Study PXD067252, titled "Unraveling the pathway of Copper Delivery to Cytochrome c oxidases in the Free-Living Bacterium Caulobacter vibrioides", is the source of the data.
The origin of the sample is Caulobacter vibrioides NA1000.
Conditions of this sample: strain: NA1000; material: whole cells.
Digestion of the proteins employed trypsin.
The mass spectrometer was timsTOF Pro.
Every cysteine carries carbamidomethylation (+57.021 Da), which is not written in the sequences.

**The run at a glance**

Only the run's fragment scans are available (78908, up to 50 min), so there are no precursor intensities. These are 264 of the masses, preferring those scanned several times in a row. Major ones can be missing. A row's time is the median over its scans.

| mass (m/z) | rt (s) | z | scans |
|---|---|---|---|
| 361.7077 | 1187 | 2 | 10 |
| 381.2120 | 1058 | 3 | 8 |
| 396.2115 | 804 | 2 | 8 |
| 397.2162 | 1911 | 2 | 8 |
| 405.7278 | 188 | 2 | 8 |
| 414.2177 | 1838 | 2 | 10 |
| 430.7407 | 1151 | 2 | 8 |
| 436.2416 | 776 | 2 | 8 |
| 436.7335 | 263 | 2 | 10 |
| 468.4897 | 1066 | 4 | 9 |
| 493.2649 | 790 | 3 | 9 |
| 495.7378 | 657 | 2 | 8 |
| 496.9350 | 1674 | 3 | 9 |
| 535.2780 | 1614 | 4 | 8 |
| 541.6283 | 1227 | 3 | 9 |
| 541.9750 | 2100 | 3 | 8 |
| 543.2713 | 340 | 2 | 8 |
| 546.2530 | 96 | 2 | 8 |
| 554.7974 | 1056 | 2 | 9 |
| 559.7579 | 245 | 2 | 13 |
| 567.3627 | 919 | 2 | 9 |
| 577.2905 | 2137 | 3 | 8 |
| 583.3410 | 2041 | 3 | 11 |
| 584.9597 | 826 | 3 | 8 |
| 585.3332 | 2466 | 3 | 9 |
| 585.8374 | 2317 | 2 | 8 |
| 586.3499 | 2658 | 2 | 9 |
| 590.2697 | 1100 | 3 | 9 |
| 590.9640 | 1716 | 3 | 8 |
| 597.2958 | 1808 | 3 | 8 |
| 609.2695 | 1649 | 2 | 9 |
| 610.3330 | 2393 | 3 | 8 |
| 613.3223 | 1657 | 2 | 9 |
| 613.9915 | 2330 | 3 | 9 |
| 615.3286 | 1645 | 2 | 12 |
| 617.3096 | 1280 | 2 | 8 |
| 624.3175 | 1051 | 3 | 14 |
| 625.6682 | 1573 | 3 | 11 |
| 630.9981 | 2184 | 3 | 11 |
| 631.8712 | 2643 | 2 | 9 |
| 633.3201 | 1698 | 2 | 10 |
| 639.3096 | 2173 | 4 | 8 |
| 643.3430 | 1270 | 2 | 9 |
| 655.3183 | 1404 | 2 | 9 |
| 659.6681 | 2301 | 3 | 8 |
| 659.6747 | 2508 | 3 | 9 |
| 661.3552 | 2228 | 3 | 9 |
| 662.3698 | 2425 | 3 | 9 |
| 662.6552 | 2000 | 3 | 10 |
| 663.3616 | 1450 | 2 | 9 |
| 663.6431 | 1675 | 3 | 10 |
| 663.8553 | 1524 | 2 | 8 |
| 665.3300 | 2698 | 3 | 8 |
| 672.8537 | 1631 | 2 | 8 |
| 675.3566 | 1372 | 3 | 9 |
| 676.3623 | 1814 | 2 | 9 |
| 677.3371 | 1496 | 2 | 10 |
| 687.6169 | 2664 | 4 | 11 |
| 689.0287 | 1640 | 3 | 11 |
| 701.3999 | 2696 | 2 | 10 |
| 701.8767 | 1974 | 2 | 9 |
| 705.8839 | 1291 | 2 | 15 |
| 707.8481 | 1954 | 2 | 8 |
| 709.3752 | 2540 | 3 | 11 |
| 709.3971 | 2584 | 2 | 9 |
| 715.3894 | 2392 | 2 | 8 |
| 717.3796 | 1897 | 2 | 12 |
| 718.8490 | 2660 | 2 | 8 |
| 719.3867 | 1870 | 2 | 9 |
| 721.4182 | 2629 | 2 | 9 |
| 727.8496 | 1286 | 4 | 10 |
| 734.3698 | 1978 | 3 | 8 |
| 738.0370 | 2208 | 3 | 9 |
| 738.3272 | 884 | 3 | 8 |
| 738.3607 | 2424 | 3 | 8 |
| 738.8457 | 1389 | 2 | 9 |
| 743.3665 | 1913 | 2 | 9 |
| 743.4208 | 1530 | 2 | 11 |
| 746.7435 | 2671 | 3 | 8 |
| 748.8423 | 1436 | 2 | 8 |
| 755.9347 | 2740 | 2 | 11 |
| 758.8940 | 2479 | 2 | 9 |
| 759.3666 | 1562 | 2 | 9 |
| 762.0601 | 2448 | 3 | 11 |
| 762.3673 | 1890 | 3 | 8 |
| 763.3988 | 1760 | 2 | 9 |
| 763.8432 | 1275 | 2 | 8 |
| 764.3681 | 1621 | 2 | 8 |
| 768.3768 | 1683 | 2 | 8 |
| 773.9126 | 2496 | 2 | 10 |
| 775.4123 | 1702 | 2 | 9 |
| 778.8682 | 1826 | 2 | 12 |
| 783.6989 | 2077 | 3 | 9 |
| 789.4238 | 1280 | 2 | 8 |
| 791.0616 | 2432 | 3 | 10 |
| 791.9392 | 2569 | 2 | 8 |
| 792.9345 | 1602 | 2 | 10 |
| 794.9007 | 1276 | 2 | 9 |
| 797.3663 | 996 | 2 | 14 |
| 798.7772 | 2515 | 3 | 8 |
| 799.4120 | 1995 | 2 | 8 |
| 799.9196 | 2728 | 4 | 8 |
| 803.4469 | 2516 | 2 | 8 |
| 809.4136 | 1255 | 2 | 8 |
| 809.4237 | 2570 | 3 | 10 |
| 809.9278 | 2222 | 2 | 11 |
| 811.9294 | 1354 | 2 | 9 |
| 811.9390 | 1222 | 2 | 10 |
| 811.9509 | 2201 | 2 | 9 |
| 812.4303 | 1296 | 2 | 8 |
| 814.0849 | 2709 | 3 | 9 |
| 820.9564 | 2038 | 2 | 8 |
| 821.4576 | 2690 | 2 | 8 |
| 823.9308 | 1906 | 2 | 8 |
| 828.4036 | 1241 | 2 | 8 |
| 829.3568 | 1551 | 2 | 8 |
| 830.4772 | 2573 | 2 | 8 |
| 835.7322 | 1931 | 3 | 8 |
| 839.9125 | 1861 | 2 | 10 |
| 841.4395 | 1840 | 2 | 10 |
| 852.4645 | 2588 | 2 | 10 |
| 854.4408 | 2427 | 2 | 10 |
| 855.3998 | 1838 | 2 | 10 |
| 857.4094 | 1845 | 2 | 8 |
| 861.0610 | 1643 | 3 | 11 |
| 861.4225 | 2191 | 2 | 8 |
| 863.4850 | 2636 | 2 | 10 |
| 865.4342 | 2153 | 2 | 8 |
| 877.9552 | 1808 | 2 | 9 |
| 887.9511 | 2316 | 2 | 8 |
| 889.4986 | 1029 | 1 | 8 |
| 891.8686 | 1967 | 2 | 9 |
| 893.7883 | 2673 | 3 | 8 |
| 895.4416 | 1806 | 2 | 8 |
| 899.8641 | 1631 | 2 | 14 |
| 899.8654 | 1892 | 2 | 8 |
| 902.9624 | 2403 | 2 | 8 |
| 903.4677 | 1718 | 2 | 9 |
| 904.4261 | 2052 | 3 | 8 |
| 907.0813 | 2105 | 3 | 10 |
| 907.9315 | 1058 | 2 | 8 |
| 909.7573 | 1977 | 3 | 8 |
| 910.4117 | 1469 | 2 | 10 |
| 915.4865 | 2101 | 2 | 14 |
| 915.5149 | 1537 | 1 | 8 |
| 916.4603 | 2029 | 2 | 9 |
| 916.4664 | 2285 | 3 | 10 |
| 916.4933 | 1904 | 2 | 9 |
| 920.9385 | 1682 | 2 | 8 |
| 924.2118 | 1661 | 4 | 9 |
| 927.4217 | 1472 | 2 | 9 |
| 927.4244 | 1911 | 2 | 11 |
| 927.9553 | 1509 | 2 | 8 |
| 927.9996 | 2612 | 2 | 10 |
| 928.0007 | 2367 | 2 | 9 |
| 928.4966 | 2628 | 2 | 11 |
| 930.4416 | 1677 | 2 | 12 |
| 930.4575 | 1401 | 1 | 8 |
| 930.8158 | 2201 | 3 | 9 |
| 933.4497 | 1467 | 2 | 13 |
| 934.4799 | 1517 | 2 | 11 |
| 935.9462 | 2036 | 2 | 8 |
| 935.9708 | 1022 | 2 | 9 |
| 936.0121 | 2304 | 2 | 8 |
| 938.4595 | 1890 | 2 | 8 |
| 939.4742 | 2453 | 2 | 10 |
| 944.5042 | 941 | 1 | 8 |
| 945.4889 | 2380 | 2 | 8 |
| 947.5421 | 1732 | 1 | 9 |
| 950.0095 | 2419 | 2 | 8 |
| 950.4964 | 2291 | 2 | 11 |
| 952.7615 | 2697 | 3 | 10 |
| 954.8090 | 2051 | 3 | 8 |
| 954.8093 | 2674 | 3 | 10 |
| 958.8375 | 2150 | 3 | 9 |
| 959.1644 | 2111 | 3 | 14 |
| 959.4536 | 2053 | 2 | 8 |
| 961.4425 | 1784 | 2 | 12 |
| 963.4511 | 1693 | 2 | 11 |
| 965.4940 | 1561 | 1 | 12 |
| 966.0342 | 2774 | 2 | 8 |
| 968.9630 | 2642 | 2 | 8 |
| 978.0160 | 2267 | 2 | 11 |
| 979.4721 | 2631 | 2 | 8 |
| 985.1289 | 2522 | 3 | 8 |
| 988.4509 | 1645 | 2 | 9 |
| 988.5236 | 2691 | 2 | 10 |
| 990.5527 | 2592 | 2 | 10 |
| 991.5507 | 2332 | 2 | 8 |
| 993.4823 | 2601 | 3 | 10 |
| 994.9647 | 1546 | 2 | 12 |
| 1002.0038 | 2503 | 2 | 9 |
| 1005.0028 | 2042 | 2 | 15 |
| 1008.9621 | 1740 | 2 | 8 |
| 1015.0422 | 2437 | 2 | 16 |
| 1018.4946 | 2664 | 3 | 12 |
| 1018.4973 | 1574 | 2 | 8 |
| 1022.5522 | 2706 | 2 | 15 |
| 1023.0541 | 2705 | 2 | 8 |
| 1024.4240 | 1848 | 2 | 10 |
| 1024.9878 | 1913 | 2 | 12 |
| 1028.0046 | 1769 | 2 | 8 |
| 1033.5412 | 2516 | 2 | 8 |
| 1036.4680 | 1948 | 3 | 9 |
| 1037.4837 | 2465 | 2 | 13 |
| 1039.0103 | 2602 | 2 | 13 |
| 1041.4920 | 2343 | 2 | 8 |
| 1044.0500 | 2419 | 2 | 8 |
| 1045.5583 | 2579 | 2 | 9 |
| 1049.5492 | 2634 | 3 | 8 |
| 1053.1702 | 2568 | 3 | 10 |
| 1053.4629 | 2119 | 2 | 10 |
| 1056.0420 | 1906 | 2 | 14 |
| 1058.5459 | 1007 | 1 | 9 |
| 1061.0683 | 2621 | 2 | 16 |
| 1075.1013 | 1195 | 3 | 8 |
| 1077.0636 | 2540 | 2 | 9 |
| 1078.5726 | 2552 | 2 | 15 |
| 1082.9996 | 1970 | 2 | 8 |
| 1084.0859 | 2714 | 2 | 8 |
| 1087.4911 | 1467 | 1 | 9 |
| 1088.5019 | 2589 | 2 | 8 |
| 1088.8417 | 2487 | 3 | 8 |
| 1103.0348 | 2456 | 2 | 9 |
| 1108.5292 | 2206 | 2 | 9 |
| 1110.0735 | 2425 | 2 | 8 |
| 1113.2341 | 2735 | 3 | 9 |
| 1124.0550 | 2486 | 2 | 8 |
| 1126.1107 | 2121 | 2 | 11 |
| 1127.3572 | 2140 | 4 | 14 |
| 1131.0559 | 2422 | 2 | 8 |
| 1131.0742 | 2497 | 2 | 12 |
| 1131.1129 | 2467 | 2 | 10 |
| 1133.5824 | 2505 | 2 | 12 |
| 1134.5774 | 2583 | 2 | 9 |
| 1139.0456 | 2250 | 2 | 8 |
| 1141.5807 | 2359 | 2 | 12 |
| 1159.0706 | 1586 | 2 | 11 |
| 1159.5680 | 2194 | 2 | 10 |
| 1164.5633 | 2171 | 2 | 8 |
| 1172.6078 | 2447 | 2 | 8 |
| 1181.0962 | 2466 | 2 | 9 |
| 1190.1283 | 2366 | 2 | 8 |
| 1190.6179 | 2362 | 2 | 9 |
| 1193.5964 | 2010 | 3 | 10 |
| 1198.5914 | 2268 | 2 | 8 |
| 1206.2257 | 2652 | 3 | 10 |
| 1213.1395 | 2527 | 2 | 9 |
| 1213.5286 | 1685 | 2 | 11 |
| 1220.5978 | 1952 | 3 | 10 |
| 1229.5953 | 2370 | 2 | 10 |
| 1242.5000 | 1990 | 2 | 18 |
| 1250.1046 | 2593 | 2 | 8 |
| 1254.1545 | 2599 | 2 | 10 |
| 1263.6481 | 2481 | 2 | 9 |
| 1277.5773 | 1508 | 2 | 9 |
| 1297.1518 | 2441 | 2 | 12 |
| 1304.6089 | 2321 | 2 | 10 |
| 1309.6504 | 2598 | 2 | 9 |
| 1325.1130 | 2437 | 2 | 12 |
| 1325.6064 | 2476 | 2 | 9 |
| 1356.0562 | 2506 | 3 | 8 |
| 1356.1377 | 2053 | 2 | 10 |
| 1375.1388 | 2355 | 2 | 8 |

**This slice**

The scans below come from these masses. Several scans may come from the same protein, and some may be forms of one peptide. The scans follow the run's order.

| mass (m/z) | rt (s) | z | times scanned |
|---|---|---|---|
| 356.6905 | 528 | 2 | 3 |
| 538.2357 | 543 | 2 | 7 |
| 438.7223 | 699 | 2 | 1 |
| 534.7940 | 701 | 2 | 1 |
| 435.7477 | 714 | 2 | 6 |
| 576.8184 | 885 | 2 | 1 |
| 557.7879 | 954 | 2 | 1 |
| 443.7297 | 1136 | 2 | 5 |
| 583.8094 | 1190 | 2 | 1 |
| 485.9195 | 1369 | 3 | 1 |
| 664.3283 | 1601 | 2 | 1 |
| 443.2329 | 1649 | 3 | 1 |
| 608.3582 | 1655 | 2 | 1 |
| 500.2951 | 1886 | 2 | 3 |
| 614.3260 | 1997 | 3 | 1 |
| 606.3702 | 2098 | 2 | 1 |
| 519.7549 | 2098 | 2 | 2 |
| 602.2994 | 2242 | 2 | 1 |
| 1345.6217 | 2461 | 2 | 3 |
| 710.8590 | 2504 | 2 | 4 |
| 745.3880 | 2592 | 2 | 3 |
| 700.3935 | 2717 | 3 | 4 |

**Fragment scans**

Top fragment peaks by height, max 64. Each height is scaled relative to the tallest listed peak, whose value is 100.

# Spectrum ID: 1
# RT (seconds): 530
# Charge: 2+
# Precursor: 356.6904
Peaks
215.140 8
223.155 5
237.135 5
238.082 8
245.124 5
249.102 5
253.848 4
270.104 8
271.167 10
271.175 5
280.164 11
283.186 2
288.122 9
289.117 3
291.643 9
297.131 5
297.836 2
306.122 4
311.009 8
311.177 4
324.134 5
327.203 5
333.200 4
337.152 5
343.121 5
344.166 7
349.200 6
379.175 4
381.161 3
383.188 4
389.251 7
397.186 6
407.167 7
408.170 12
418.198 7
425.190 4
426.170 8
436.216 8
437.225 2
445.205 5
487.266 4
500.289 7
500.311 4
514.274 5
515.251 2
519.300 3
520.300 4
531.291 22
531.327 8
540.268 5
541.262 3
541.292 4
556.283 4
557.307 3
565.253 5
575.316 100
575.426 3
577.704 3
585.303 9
Possible peptides:
- APGAPSGR	40%
Annotation: y5 (487.27)

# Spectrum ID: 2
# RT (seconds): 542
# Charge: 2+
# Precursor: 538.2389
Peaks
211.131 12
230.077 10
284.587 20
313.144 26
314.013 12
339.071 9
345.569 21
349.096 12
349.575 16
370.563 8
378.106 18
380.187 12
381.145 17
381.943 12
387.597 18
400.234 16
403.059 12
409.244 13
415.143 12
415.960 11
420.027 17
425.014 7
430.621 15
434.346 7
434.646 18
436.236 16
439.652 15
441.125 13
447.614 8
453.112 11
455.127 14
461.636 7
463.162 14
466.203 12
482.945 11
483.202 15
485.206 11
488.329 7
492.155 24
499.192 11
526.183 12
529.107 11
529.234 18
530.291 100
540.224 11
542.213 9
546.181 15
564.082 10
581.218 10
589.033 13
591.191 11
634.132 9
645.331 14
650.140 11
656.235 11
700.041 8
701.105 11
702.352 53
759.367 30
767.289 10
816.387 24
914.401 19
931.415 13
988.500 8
Possible peptides:
- SGDGGGDPSGAAK	99%
Annotation: int. GDG (230.08), y9++ (380.19), precursor-H2O++ (529.23), y6 (530.29), b7 (546.18), y7 (645.33), y8 (702.35), y9 (759.37), y10 (816.39), y11-NH3 (914.40), y11 (931.42)

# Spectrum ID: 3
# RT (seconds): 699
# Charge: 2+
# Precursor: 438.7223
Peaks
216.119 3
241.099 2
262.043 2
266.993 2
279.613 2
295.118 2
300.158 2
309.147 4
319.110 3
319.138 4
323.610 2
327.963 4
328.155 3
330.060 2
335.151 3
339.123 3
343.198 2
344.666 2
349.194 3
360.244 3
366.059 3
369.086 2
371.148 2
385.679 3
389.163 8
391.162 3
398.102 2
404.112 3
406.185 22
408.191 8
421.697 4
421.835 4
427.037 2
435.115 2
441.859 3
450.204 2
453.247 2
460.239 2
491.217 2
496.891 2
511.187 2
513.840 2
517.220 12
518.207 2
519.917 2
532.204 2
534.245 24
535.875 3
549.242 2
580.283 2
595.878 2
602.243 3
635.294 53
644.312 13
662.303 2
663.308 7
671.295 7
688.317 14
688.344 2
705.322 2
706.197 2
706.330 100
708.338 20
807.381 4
Possible peptides:
- AVATQACR	99%
Annotation: y5-H2O++ (309.15), y2 (335.15), b4 (343.20), y6-H2O++ (344.67), y3-NH3 (389.16), y3 (406.19), b5-H2O (453.25), y4-NH3 (517.22), y4 (534.25), y5 (635.29), y6-H2O (688.32), y6 (706.33)

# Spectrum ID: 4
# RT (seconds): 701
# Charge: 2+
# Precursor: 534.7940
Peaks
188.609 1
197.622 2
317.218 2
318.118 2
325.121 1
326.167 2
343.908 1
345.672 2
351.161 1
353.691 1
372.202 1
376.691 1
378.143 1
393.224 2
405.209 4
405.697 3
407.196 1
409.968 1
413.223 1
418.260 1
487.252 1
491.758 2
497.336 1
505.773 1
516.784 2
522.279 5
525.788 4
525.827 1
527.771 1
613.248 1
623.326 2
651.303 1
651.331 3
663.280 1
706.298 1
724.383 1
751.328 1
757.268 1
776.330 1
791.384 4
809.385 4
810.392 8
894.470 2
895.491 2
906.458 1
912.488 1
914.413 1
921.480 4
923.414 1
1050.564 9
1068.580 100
Possible peptides:
- RVHEETGLK	90%
Annotation: y3 (317.22), b5++ (326.17), b6++ (376.69), y4 (418.26), b4 (522.28), precursor-H2O++ (525.79), a5 (623.33), b5 (651.33), b7-H2O (791.38), b7 (809.39), y8-H2O (894.47), y8 (912.49), precursor (1068.58)

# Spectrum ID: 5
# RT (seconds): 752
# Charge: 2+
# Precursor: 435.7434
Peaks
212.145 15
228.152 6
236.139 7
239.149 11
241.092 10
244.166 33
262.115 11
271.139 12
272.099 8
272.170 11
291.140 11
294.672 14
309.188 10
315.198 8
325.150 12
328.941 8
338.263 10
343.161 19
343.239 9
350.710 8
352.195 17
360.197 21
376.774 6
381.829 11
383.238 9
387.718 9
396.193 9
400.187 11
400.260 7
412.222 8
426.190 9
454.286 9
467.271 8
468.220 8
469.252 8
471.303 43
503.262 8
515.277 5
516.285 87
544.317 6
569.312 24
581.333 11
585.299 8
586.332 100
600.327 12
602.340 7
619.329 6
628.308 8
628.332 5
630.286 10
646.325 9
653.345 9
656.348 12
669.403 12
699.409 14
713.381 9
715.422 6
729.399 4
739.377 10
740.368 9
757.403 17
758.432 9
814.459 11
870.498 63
Possible peptides:
- GGGLDAKPR	99%
Annotation: y2 (272.17), int. GGLD (343.16), y3-NH3 (383.24), b5 (400.19), y3 (400.26), y4-NH3 (454.29), y4 (471.30), y5-NH3 (569.31), y5 (586.33), y6 (699.41)

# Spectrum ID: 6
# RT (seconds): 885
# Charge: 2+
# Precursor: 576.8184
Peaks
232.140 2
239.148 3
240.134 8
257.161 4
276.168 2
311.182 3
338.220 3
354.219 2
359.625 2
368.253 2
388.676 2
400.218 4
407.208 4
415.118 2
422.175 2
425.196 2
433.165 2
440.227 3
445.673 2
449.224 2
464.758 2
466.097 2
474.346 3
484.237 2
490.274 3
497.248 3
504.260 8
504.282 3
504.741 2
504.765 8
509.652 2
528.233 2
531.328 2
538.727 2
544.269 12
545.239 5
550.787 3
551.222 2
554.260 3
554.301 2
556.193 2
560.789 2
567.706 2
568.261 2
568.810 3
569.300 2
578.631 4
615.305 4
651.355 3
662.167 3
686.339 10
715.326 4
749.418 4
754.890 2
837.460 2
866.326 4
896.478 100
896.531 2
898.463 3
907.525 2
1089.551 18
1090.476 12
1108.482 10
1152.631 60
Possible peptides:
- KQPLAAHMTR	99%
Annotation: b2-H2O (239.15), b2-NH3 (240.13), b2 (257.16), y2 (276.17), b3 (354.22), y7++ (400.22), y3 (407.21), y8-NH3++ (440.23), y9-NH3++ (504.26), y9-NH3++ iso1 (504.77), y4 (544.27), y5 (615.31), y6 (686.34), y8 (896.48), precursor (1152.63)

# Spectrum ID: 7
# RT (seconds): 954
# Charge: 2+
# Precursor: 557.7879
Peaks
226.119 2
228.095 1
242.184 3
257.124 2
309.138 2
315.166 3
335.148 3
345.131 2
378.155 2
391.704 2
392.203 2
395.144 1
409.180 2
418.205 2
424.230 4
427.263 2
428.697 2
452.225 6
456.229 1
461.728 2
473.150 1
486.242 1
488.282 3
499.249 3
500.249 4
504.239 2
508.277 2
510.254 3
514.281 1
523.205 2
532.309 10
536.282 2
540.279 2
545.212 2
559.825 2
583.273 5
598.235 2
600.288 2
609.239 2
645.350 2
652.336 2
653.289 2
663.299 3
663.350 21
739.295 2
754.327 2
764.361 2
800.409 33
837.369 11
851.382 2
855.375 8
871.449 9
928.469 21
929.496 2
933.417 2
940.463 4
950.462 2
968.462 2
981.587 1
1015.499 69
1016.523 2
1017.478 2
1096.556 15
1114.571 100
Possible peptides:
- VSGAHMNGTLK	99%
Annotation: b3-H2O (226.12), y2-H2O (242.18), b4 (315.17), y7-H2O++ (391.70), a5 (424.23), b5 (452.23), y9-NH3++ (456.23), y10-H2O++ (499.25), y5 (532.31), y6 (663.35), b8 (754.33), y7 (800.41), b9-H2O (837.37), b9 (855.38), y8 (871.45), y9 (928.47), a10 (940.46), b10 (968.46), y10 (1015.50), precursor (1114.57)

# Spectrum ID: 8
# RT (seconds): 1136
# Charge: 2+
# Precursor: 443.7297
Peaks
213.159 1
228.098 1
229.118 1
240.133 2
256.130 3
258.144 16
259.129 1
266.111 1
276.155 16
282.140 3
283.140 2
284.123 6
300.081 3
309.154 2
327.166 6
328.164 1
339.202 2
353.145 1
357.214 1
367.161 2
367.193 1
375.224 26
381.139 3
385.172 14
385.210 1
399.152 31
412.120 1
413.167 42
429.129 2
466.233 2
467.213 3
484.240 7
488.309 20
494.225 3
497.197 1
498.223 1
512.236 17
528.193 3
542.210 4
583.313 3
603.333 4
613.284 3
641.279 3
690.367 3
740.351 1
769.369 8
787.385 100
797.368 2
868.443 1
Possible peptides: unassigned

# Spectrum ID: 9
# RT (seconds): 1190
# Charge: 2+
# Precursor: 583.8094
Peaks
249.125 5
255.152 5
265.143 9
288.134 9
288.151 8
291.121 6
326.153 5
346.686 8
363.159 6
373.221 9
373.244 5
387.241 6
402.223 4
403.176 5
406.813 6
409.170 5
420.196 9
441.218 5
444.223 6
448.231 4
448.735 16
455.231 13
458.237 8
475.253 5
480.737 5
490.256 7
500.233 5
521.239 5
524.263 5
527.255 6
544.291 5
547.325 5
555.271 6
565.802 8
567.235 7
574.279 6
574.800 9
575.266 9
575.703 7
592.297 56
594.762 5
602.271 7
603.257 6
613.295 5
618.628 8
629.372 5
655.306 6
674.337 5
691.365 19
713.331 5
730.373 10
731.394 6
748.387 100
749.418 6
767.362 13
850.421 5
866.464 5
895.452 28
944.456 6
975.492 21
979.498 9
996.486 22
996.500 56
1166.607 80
Possible peptides: none found

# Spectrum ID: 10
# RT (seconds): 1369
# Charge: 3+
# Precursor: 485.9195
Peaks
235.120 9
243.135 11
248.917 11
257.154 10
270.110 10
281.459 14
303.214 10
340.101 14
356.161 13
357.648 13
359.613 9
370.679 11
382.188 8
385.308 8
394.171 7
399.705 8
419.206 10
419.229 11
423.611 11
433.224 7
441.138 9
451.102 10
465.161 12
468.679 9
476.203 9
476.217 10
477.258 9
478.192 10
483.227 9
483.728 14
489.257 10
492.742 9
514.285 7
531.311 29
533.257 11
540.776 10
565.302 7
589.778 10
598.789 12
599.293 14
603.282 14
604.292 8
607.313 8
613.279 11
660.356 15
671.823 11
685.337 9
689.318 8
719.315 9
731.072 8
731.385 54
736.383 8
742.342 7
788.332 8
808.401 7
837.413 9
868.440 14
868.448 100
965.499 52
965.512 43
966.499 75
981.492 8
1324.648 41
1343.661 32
Possible peptides:
- IETFPHAEPMRK	99%
Annotation: b2 (243.14), y2 (303.21), int. FPH (382.19), y4-NH3 (514.29), y4 (531.31), y10-NH3++ (598.79), y10-NH3++ iso1 (599.29), y10++ (607.31), y5 (660.36), y11++ (671.82), y6 (731.39), y7 (868.45), y8 (965.50), y11-H2O (1324.65)

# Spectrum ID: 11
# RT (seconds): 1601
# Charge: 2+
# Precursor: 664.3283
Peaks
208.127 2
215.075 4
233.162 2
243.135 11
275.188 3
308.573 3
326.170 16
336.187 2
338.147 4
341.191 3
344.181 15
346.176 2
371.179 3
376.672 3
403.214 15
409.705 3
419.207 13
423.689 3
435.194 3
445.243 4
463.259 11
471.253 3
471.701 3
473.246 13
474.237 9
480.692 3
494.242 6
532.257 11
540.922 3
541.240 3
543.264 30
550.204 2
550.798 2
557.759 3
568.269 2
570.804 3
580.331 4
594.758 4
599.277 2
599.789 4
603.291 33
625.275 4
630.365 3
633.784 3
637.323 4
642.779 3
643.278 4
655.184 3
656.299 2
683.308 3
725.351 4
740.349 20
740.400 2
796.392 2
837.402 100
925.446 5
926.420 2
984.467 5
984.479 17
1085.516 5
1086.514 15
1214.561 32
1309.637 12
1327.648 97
Compared with scan 10, this peptide measures about 128.09 Da lighter. The peaks in common include that scan's b2. Shifted by that mass: that scan's y4 to 403.21 (y3 here), y5 to 532.26 (y4 here), y6 to 603.29 (y5 here), y7 to 740.35 (y6 here), y8 to 837.40 (y7 here).
Possible peptides:
- IETFPHAEPMR	99%
Annotation: b2 (243.14), b3-H2O (326.17), int. HAE (338.15), b3 (344.18), int. TFP (346.18), y3 (403.21), y7++ (419.21), b4-H2O (473.25), y4 (532.26), y9++ (543.26), b10-H2O++ (568.27), y10-NH3++ (599.28), y5 (603.29), b6 (725.35), y6 (740.35), b7 (796.39), y7 (837.40), b8 (925.45), y8 (984.47), y9 (1085.52), y10 (1214.56), precursor (1327.65)

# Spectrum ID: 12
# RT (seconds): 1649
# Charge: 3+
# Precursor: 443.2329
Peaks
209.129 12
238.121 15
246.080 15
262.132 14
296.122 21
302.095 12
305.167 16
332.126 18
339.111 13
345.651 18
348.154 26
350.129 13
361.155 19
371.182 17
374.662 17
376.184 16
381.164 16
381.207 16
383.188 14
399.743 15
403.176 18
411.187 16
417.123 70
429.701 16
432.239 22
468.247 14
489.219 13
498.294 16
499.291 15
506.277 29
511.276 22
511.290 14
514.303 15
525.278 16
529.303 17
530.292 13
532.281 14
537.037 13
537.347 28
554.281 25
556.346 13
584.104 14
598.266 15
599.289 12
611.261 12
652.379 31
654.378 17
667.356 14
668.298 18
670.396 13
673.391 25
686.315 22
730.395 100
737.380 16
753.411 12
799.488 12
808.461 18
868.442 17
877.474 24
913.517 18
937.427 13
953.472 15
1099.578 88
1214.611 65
Possible peptides:
- LDGEDLRPLGDK	99%
Annotation: y7++ (399.74), y4 (432.24), y5-H2O (511.29), b10-NH3++ (525.28), y5 (529.30), y11-NH3++ (599.29), y8 (913.52), y10 (1099.58), y11 (1214.61)

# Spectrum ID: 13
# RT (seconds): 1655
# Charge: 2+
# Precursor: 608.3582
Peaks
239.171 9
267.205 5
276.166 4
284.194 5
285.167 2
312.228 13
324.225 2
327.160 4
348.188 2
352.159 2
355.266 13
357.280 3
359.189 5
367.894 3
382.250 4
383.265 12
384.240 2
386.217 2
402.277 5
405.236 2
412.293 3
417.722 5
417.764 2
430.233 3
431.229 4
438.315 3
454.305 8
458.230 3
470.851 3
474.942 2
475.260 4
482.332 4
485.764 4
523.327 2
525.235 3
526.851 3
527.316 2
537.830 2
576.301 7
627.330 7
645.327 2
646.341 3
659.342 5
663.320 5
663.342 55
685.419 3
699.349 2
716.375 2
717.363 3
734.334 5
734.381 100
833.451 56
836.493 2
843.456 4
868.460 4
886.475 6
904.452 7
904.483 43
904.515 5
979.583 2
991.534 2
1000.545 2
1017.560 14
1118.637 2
Possible peptides:
- VVIAVASTAQTR	99%
Annotation: y2 (276.17), int. VIA (284.19), b3 (312.23), int. VAST (359.19), b4 (383.27), y3-H2O (386.22), y4-NH3 (458.23), y4 (475.26), b5 (482.33), y5 (576.30), y6-H2O (645.33), y6 (663.34), y7-H2O (716.38), y7-NH3 (717.36), y7 (734.38), y8 (833.45), y9-H2O (886.48), y9 (904.48), y10-NH3 (1000.55), y10 (1017.56)

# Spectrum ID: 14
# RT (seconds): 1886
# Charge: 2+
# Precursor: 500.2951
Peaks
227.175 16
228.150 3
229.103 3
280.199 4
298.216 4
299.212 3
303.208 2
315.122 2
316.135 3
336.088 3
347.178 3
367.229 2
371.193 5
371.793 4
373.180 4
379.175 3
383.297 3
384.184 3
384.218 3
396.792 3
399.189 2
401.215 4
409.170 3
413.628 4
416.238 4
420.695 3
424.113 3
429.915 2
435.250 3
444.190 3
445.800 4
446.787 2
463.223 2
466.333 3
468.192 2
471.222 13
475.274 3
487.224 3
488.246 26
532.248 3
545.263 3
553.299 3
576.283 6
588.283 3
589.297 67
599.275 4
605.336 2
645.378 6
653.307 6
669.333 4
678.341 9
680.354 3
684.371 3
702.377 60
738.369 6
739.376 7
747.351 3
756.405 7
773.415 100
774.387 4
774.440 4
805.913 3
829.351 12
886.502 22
Possible peptides:
- LLALTSPER	99%
Annotation: b2 (227.18), b3-H2O (280.20), b3 (298.22), y3-NH3 (384.18), y3 (401.22), y4-NH3 (471.22), y4 (488.25), y5 (589.30), y6-H2O (684.37), y6 (702.38), y7 (773.42), y8 (886.50)

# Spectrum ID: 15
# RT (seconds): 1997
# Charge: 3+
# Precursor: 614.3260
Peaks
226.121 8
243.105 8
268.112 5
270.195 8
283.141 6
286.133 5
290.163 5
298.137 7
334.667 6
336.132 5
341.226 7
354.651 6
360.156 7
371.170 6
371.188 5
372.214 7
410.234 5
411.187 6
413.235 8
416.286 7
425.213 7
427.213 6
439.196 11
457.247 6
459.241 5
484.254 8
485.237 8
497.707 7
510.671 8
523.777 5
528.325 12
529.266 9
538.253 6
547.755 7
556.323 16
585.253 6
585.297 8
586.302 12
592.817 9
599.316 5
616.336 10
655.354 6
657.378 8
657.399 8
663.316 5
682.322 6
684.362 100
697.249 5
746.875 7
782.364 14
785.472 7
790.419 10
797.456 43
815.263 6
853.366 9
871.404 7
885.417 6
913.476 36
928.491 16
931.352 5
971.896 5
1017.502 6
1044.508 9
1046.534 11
Possible peptides:
- RLSQAELDMIVTAHEK	90%
Annotation: b2 (270.20), b6-NH3++ (334.67), int. TAHE (439.20), b8++ (457.25), y4 (484.25), a5 (528.33), b5 (556.32), y5 (585.30), y6 (684.36), y7 (797.46), b8 (913.48), y8 (928.49), b9 (1044.51)

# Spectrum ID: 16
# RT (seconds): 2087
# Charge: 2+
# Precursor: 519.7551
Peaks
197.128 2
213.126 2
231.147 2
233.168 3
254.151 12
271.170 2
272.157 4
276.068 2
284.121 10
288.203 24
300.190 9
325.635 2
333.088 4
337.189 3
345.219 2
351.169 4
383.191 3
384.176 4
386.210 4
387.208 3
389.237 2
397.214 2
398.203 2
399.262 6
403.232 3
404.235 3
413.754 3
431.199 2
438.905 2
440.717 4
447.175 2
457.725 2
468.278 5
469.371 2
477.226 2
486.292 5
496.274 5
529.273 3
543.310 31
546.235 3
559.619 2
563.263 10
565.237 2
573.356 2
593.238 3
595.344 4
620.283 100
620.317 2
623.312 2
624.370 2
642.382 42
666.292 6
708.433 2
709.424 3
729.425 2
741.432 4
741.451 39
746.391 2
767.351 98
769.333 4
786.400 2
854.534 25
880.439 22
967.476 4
Possible peptides:
- ASLFGCDLR	99%
Annotation: b3-H2O (254.15), b3 (272.16), y2 (288.20), int. GCD (333.09), y6++ (384.18), y3-NH3 (386.21), y3 (403.23), y7++ (440.72), y4-NH3 (546.24), y4 (563.26), y5 (620.28), y6 (767.35), y7 (880.44), y8 (967.48)

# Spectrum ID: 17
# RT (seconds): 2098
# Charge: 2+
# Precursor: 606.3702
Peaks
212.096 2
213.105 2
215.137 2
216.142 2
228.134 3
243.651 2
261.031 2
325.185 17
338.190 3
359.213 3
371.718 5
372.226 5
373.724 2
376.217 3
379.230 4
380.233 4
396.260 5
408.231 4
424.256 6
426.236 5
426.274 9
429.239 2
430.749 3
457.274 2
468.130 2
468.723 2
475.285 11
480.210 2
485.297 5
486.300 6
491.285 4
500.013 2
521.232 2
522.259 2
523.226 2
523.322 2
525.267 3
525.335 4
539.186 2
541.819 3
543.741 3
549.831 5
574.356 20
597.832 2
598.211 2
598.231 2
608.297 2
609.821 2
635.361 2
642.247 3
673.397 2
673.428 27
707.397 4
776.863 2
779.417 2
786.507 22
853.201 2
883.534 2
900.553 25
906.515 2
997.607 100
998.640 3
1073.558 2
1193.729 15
Possible peptides:
- LTPNIVVVGATK	99%
Annotation: b2 (215.14), int. NI (228.13), int. PNI (325.19), y4 (376.22), b4-H2O (408.23), int. PNIV (424.26), b4 (426.24), int. NIVV (426.27), y5-H2O (457.27), y5 (475.29), int. PNIVV (523.32), y11++ (549.83), y6 (574.36), y7 (673.43), y8 (786.51), y9-NH3 (883.53), y9 (900.55), y10 (997.61)

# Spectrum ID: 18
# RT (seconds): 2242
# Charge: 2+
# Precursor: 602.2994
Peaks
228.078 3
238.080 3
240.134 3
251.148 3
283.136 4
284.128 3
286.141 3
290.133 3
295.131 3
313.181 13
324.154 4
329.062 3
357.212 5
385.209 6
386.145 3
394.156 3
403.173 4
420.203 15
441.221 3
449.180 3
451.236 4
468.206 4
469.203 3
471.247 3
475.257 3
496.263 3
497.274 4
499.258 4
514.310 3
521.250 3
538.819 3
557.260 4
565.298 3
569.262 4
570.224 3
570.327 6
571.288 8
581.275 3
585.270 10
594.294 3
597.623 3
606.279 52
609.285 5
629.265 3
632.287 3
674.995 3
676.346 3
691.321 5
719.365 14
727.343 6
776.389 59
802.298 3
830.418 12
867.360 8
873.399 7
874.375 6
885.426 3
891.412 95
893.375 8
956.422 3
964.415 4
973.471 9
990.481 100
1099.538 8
Possible peptides:
- NVVDGLWMNR	99%
Annotation: int. DGL (286.14), b3 (313.18), int. VDGL (385.21), y3-NH3 (403.17), y3 (420.20), b5-NH3 (468.21), y4 (606.28), y5 (719.37), y6 (776.39), y7-H2O (873.40), y7-NH3 (874.38), y7 (891.41), y8 (990.48)

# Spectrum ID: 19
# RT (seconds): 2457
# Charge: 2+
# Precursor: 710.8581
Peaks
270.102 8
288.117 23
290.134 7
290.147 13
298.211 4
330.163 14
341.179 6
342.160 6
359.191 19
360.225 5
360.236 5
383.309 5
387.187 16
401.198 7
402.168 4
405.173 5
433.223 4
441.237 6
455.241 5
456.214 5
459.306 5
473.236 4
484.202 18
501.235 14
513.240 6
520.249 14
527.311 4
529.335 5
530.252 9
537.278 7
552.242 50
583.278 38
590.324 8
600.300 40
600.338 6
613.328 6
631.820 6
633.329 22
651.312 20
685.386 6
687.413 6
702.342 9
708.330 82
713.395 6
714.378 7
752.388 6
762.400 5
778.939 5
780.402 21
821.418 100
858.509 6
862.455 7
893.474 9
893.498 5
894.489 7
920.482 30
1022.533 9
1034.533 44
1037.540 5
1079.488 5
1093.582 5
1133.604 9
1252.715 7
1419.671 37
Possible peptides:
- TGEVNVLGVFDDR	99%
Annotation: b3 (288.12), y2 (290.15), a4 (359.19), b4 (387.19), y3 (405.17), a5 (473.24), b5-NH3 (484.20), b5 (501.24), y4 (552.24), b6-NH3 (583.28), b6 (600.30), y11++ (631.82), y5 (651.31), a7 (685.39), precursor-NH3++ (702.34), y6 (708.33), b7 (713.40), b8-H2O (752.39), y7 (821.42), y8 (920.48), y9 (1034.53), y10 (1133.60)

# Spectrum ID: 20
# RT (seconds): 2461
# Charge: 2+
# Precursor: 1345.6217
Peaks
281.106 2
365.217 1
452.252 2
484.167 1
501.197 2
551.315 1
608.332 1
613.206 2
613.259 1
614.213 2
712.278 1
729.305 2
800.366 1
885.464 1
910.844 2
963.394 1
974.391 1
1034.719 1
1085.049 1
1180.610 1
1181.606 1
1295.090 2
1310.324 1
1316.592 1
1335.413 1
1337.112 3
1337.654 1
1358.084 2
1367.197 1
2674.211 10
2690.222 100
Possible peptides:
- QGEADEVNFSGATLDGSQFEGVSAFK	60%
Annotation: y3 (365.22), y4 (452.25), b5-NH3 (484.17), b5 (501.20), y5 (551.32), y6 (608.33), b6-NH3 (613.21), b7-NH3 (712.28), b7 (729.31), precursor-NH3++ (1337.11), precursor (2690.22)

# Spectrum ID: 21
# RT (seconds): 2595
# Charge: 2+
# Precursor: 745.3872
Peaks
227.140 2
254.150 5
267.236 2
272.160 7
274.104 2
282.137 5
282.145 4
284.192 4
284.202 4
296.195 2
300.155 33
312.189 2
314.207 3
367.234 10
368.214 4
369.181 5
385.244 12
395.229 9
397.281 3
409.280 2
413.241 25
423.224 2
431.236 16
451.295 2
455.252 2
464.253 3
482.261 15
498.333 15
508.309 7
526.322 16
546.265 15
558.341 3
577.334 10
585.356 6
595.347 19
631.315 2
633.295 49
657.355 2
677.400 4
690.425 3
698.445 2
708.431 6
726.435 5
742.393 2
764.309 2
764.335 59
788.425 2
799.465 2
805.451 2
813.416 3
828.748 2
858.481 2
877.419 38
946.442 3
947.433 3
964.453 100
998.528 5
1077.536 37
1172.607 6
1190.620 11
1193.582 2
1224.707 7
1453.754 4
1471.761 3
Possible peptides:
- EGLLLSLMSDQQR	99%
Annotation: a3 (272.16), b3-H2O (282.15), int. LLS-H2O (296.20), b3 (300.16), int. LLS (314.21), a4 (385.24), b4-H2O (395.23), int. GLLL (397.28), b4 (413.24), y3 (431.24), b5-H2O (508.31), b5 (526.32), y4 (546.27), b6-H2O (595.35), y5 (633.30), a7 (698.45), b7-H2O (708.43), b7 (726.44), y6 (764.34), y7 (877.42), y8-H2O (946.44), y8-NH3 (947.43), y8 (964.45), y9 (1077.54), y10-H2O (1172.61), y10 (1190.62)

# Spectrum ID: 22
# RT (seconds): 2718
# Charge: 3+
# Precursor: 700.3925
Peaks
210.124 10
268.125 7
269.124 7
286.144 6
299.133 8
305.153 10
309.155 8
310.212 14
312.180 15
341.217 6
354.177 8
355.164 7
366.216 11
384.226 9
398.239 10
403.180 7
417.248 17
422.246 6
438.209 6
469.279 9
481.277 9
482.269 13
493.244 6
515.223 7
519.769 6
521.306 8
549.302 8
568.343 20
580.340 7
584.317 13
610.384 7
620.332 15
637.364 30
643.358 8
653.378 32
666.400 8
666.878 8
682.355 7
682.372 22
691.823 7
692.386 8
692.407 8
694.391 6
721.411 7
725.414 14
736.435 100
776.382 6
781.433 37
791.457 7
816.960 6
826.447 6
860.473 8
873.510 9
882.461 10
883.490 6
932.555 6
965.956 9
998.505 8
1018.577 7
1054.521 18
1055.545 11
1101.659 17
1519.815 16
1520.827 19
Possible peptides:
- APANILGVPVLGDTGALLDHR	99%
Annotation: int. PVL (310.21), y2 (312.18), int. NIL (341.22), b4 (354.18), int. NILG (398.24), b6 (580.34), y11++ (584.32), b7-NH3 (620.33), b7 (637.36), y5 (653.38), y13++ (682.37), precursor-H2O+++ (694.39), b8 (736.44), y7 (781.43), y16++ (816.96), y17++ (873.51), b10 (932.56), y10 (1054.52), y15 (1519.82), y15 iso1 (1520.83)

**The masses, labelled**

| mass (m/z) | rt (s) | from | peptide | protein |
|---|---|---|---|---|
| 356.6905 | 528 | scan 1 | APGAPSGR (only a guess) | Exopolyphosphatase GppA (A0A0H3C8J7), if the peptide is right |
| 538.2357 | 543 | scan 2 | SGDGGGDPSGAAK | hfsE |
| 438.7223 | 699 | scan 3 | AVATQACR | Exopolyphosphatase GppA (A0A0H3C8J7) |
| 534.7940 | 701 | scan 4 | RVHEETGLK | Exopolyphosphatase GppA (A0A0H3C8J7) |
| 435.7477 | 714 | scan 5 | GGGLDAKPR | Exopolyphosphatase GppA (A0A0H3C8J7) |
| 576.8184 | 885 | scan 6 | KQPLAAHMTR | hfsE |
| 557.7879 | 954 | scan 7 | VSGAHMNGTLK | Pentapeptide repeat protein (A0A0H3CBU5) |
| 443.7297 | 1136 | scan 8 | not assigned | - |
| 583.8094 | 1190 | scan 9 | not assigned | - |
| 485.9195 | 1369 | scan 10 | IETFPHAEPMRK | Exopolyphosphatase GppA (A0A0H3C8J7) |
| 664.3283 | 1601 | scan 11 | IETFPHAEPMR | Exopolyphosphatase GppA (A0A0H3C8J7) |
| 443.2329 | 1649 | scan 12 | LDGEDLRPLGDK | Pentapeptide repeat protein (A0A0H3CBU5) |
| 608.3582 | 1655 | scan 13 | VVIAVASTAQTR | hfsE |
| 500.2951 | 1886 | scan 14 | LLALTSPER | Exopolyphosphatase GppA (A0A0H3C8J7) |
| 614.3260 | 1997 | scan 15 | RLSQAELDMIVTAHEK | Pentapeptide repeat protein (A0A0H3CBU5) |
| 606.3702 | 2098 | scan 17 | LTPNIVVVGATK | hfsE |
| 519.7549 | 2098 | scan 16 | ASLFGCDLR | Pentapeptide repeat protein (A0A0H3CBU5) |
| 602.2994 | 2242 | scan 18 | NVVDGLWMNR | Exopolyphosphatase GppA (A0A0H3C8J7) |
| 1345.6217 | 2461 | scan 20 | QGEADEVNFSGATLDGSQFEGVSAFK (uncertain) | Pentapeptide repeat protein (A0A0H3CBU5), if the peptide is right |
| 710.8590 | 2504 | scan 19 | TGEVNVLGVFDDR | hfsE |
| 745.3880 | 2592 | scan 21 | EGLLLSLMSDQQR | Exopolyphosphatase GppA (A0A0H3C8J7) |
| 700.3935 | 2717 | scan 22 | APANILGVPVLGDTGALLDHR | hfsE |

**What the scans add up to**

- Scans 2, 6, 13, 17, 19 and 22: 6 peptides of Polyisoprenylphosphate hexose-1-phosphotransferase hfsE (hfsE, A0A0H3CAU6). These scans cover residues 24-36, 107-116, 173-184, 196-208, 212-232 and 240-251 of its 501 residues.
- Scans 3, 4, 5, 10, 11, 14, 18 and 21: 8 peptides of Exopolyphosphatase GppA (CCNA_01686, A0A0H3C8J7). These scans cover residues 98-105, 116-124, 171-179, 227-238, 270-279, 289-297 and 339-351 of its 368 residues. Scan 1 may belong here too.
- Scans 7, 12, 15 and 16: 4 peptides of Pentapeptide repeat protein (CCNA_02342, A0A0H3CBU5). These scans cover residues 12-27, 78-86, 226-236 and 272-283 of its 421 residues. Scan 20 may belong here too.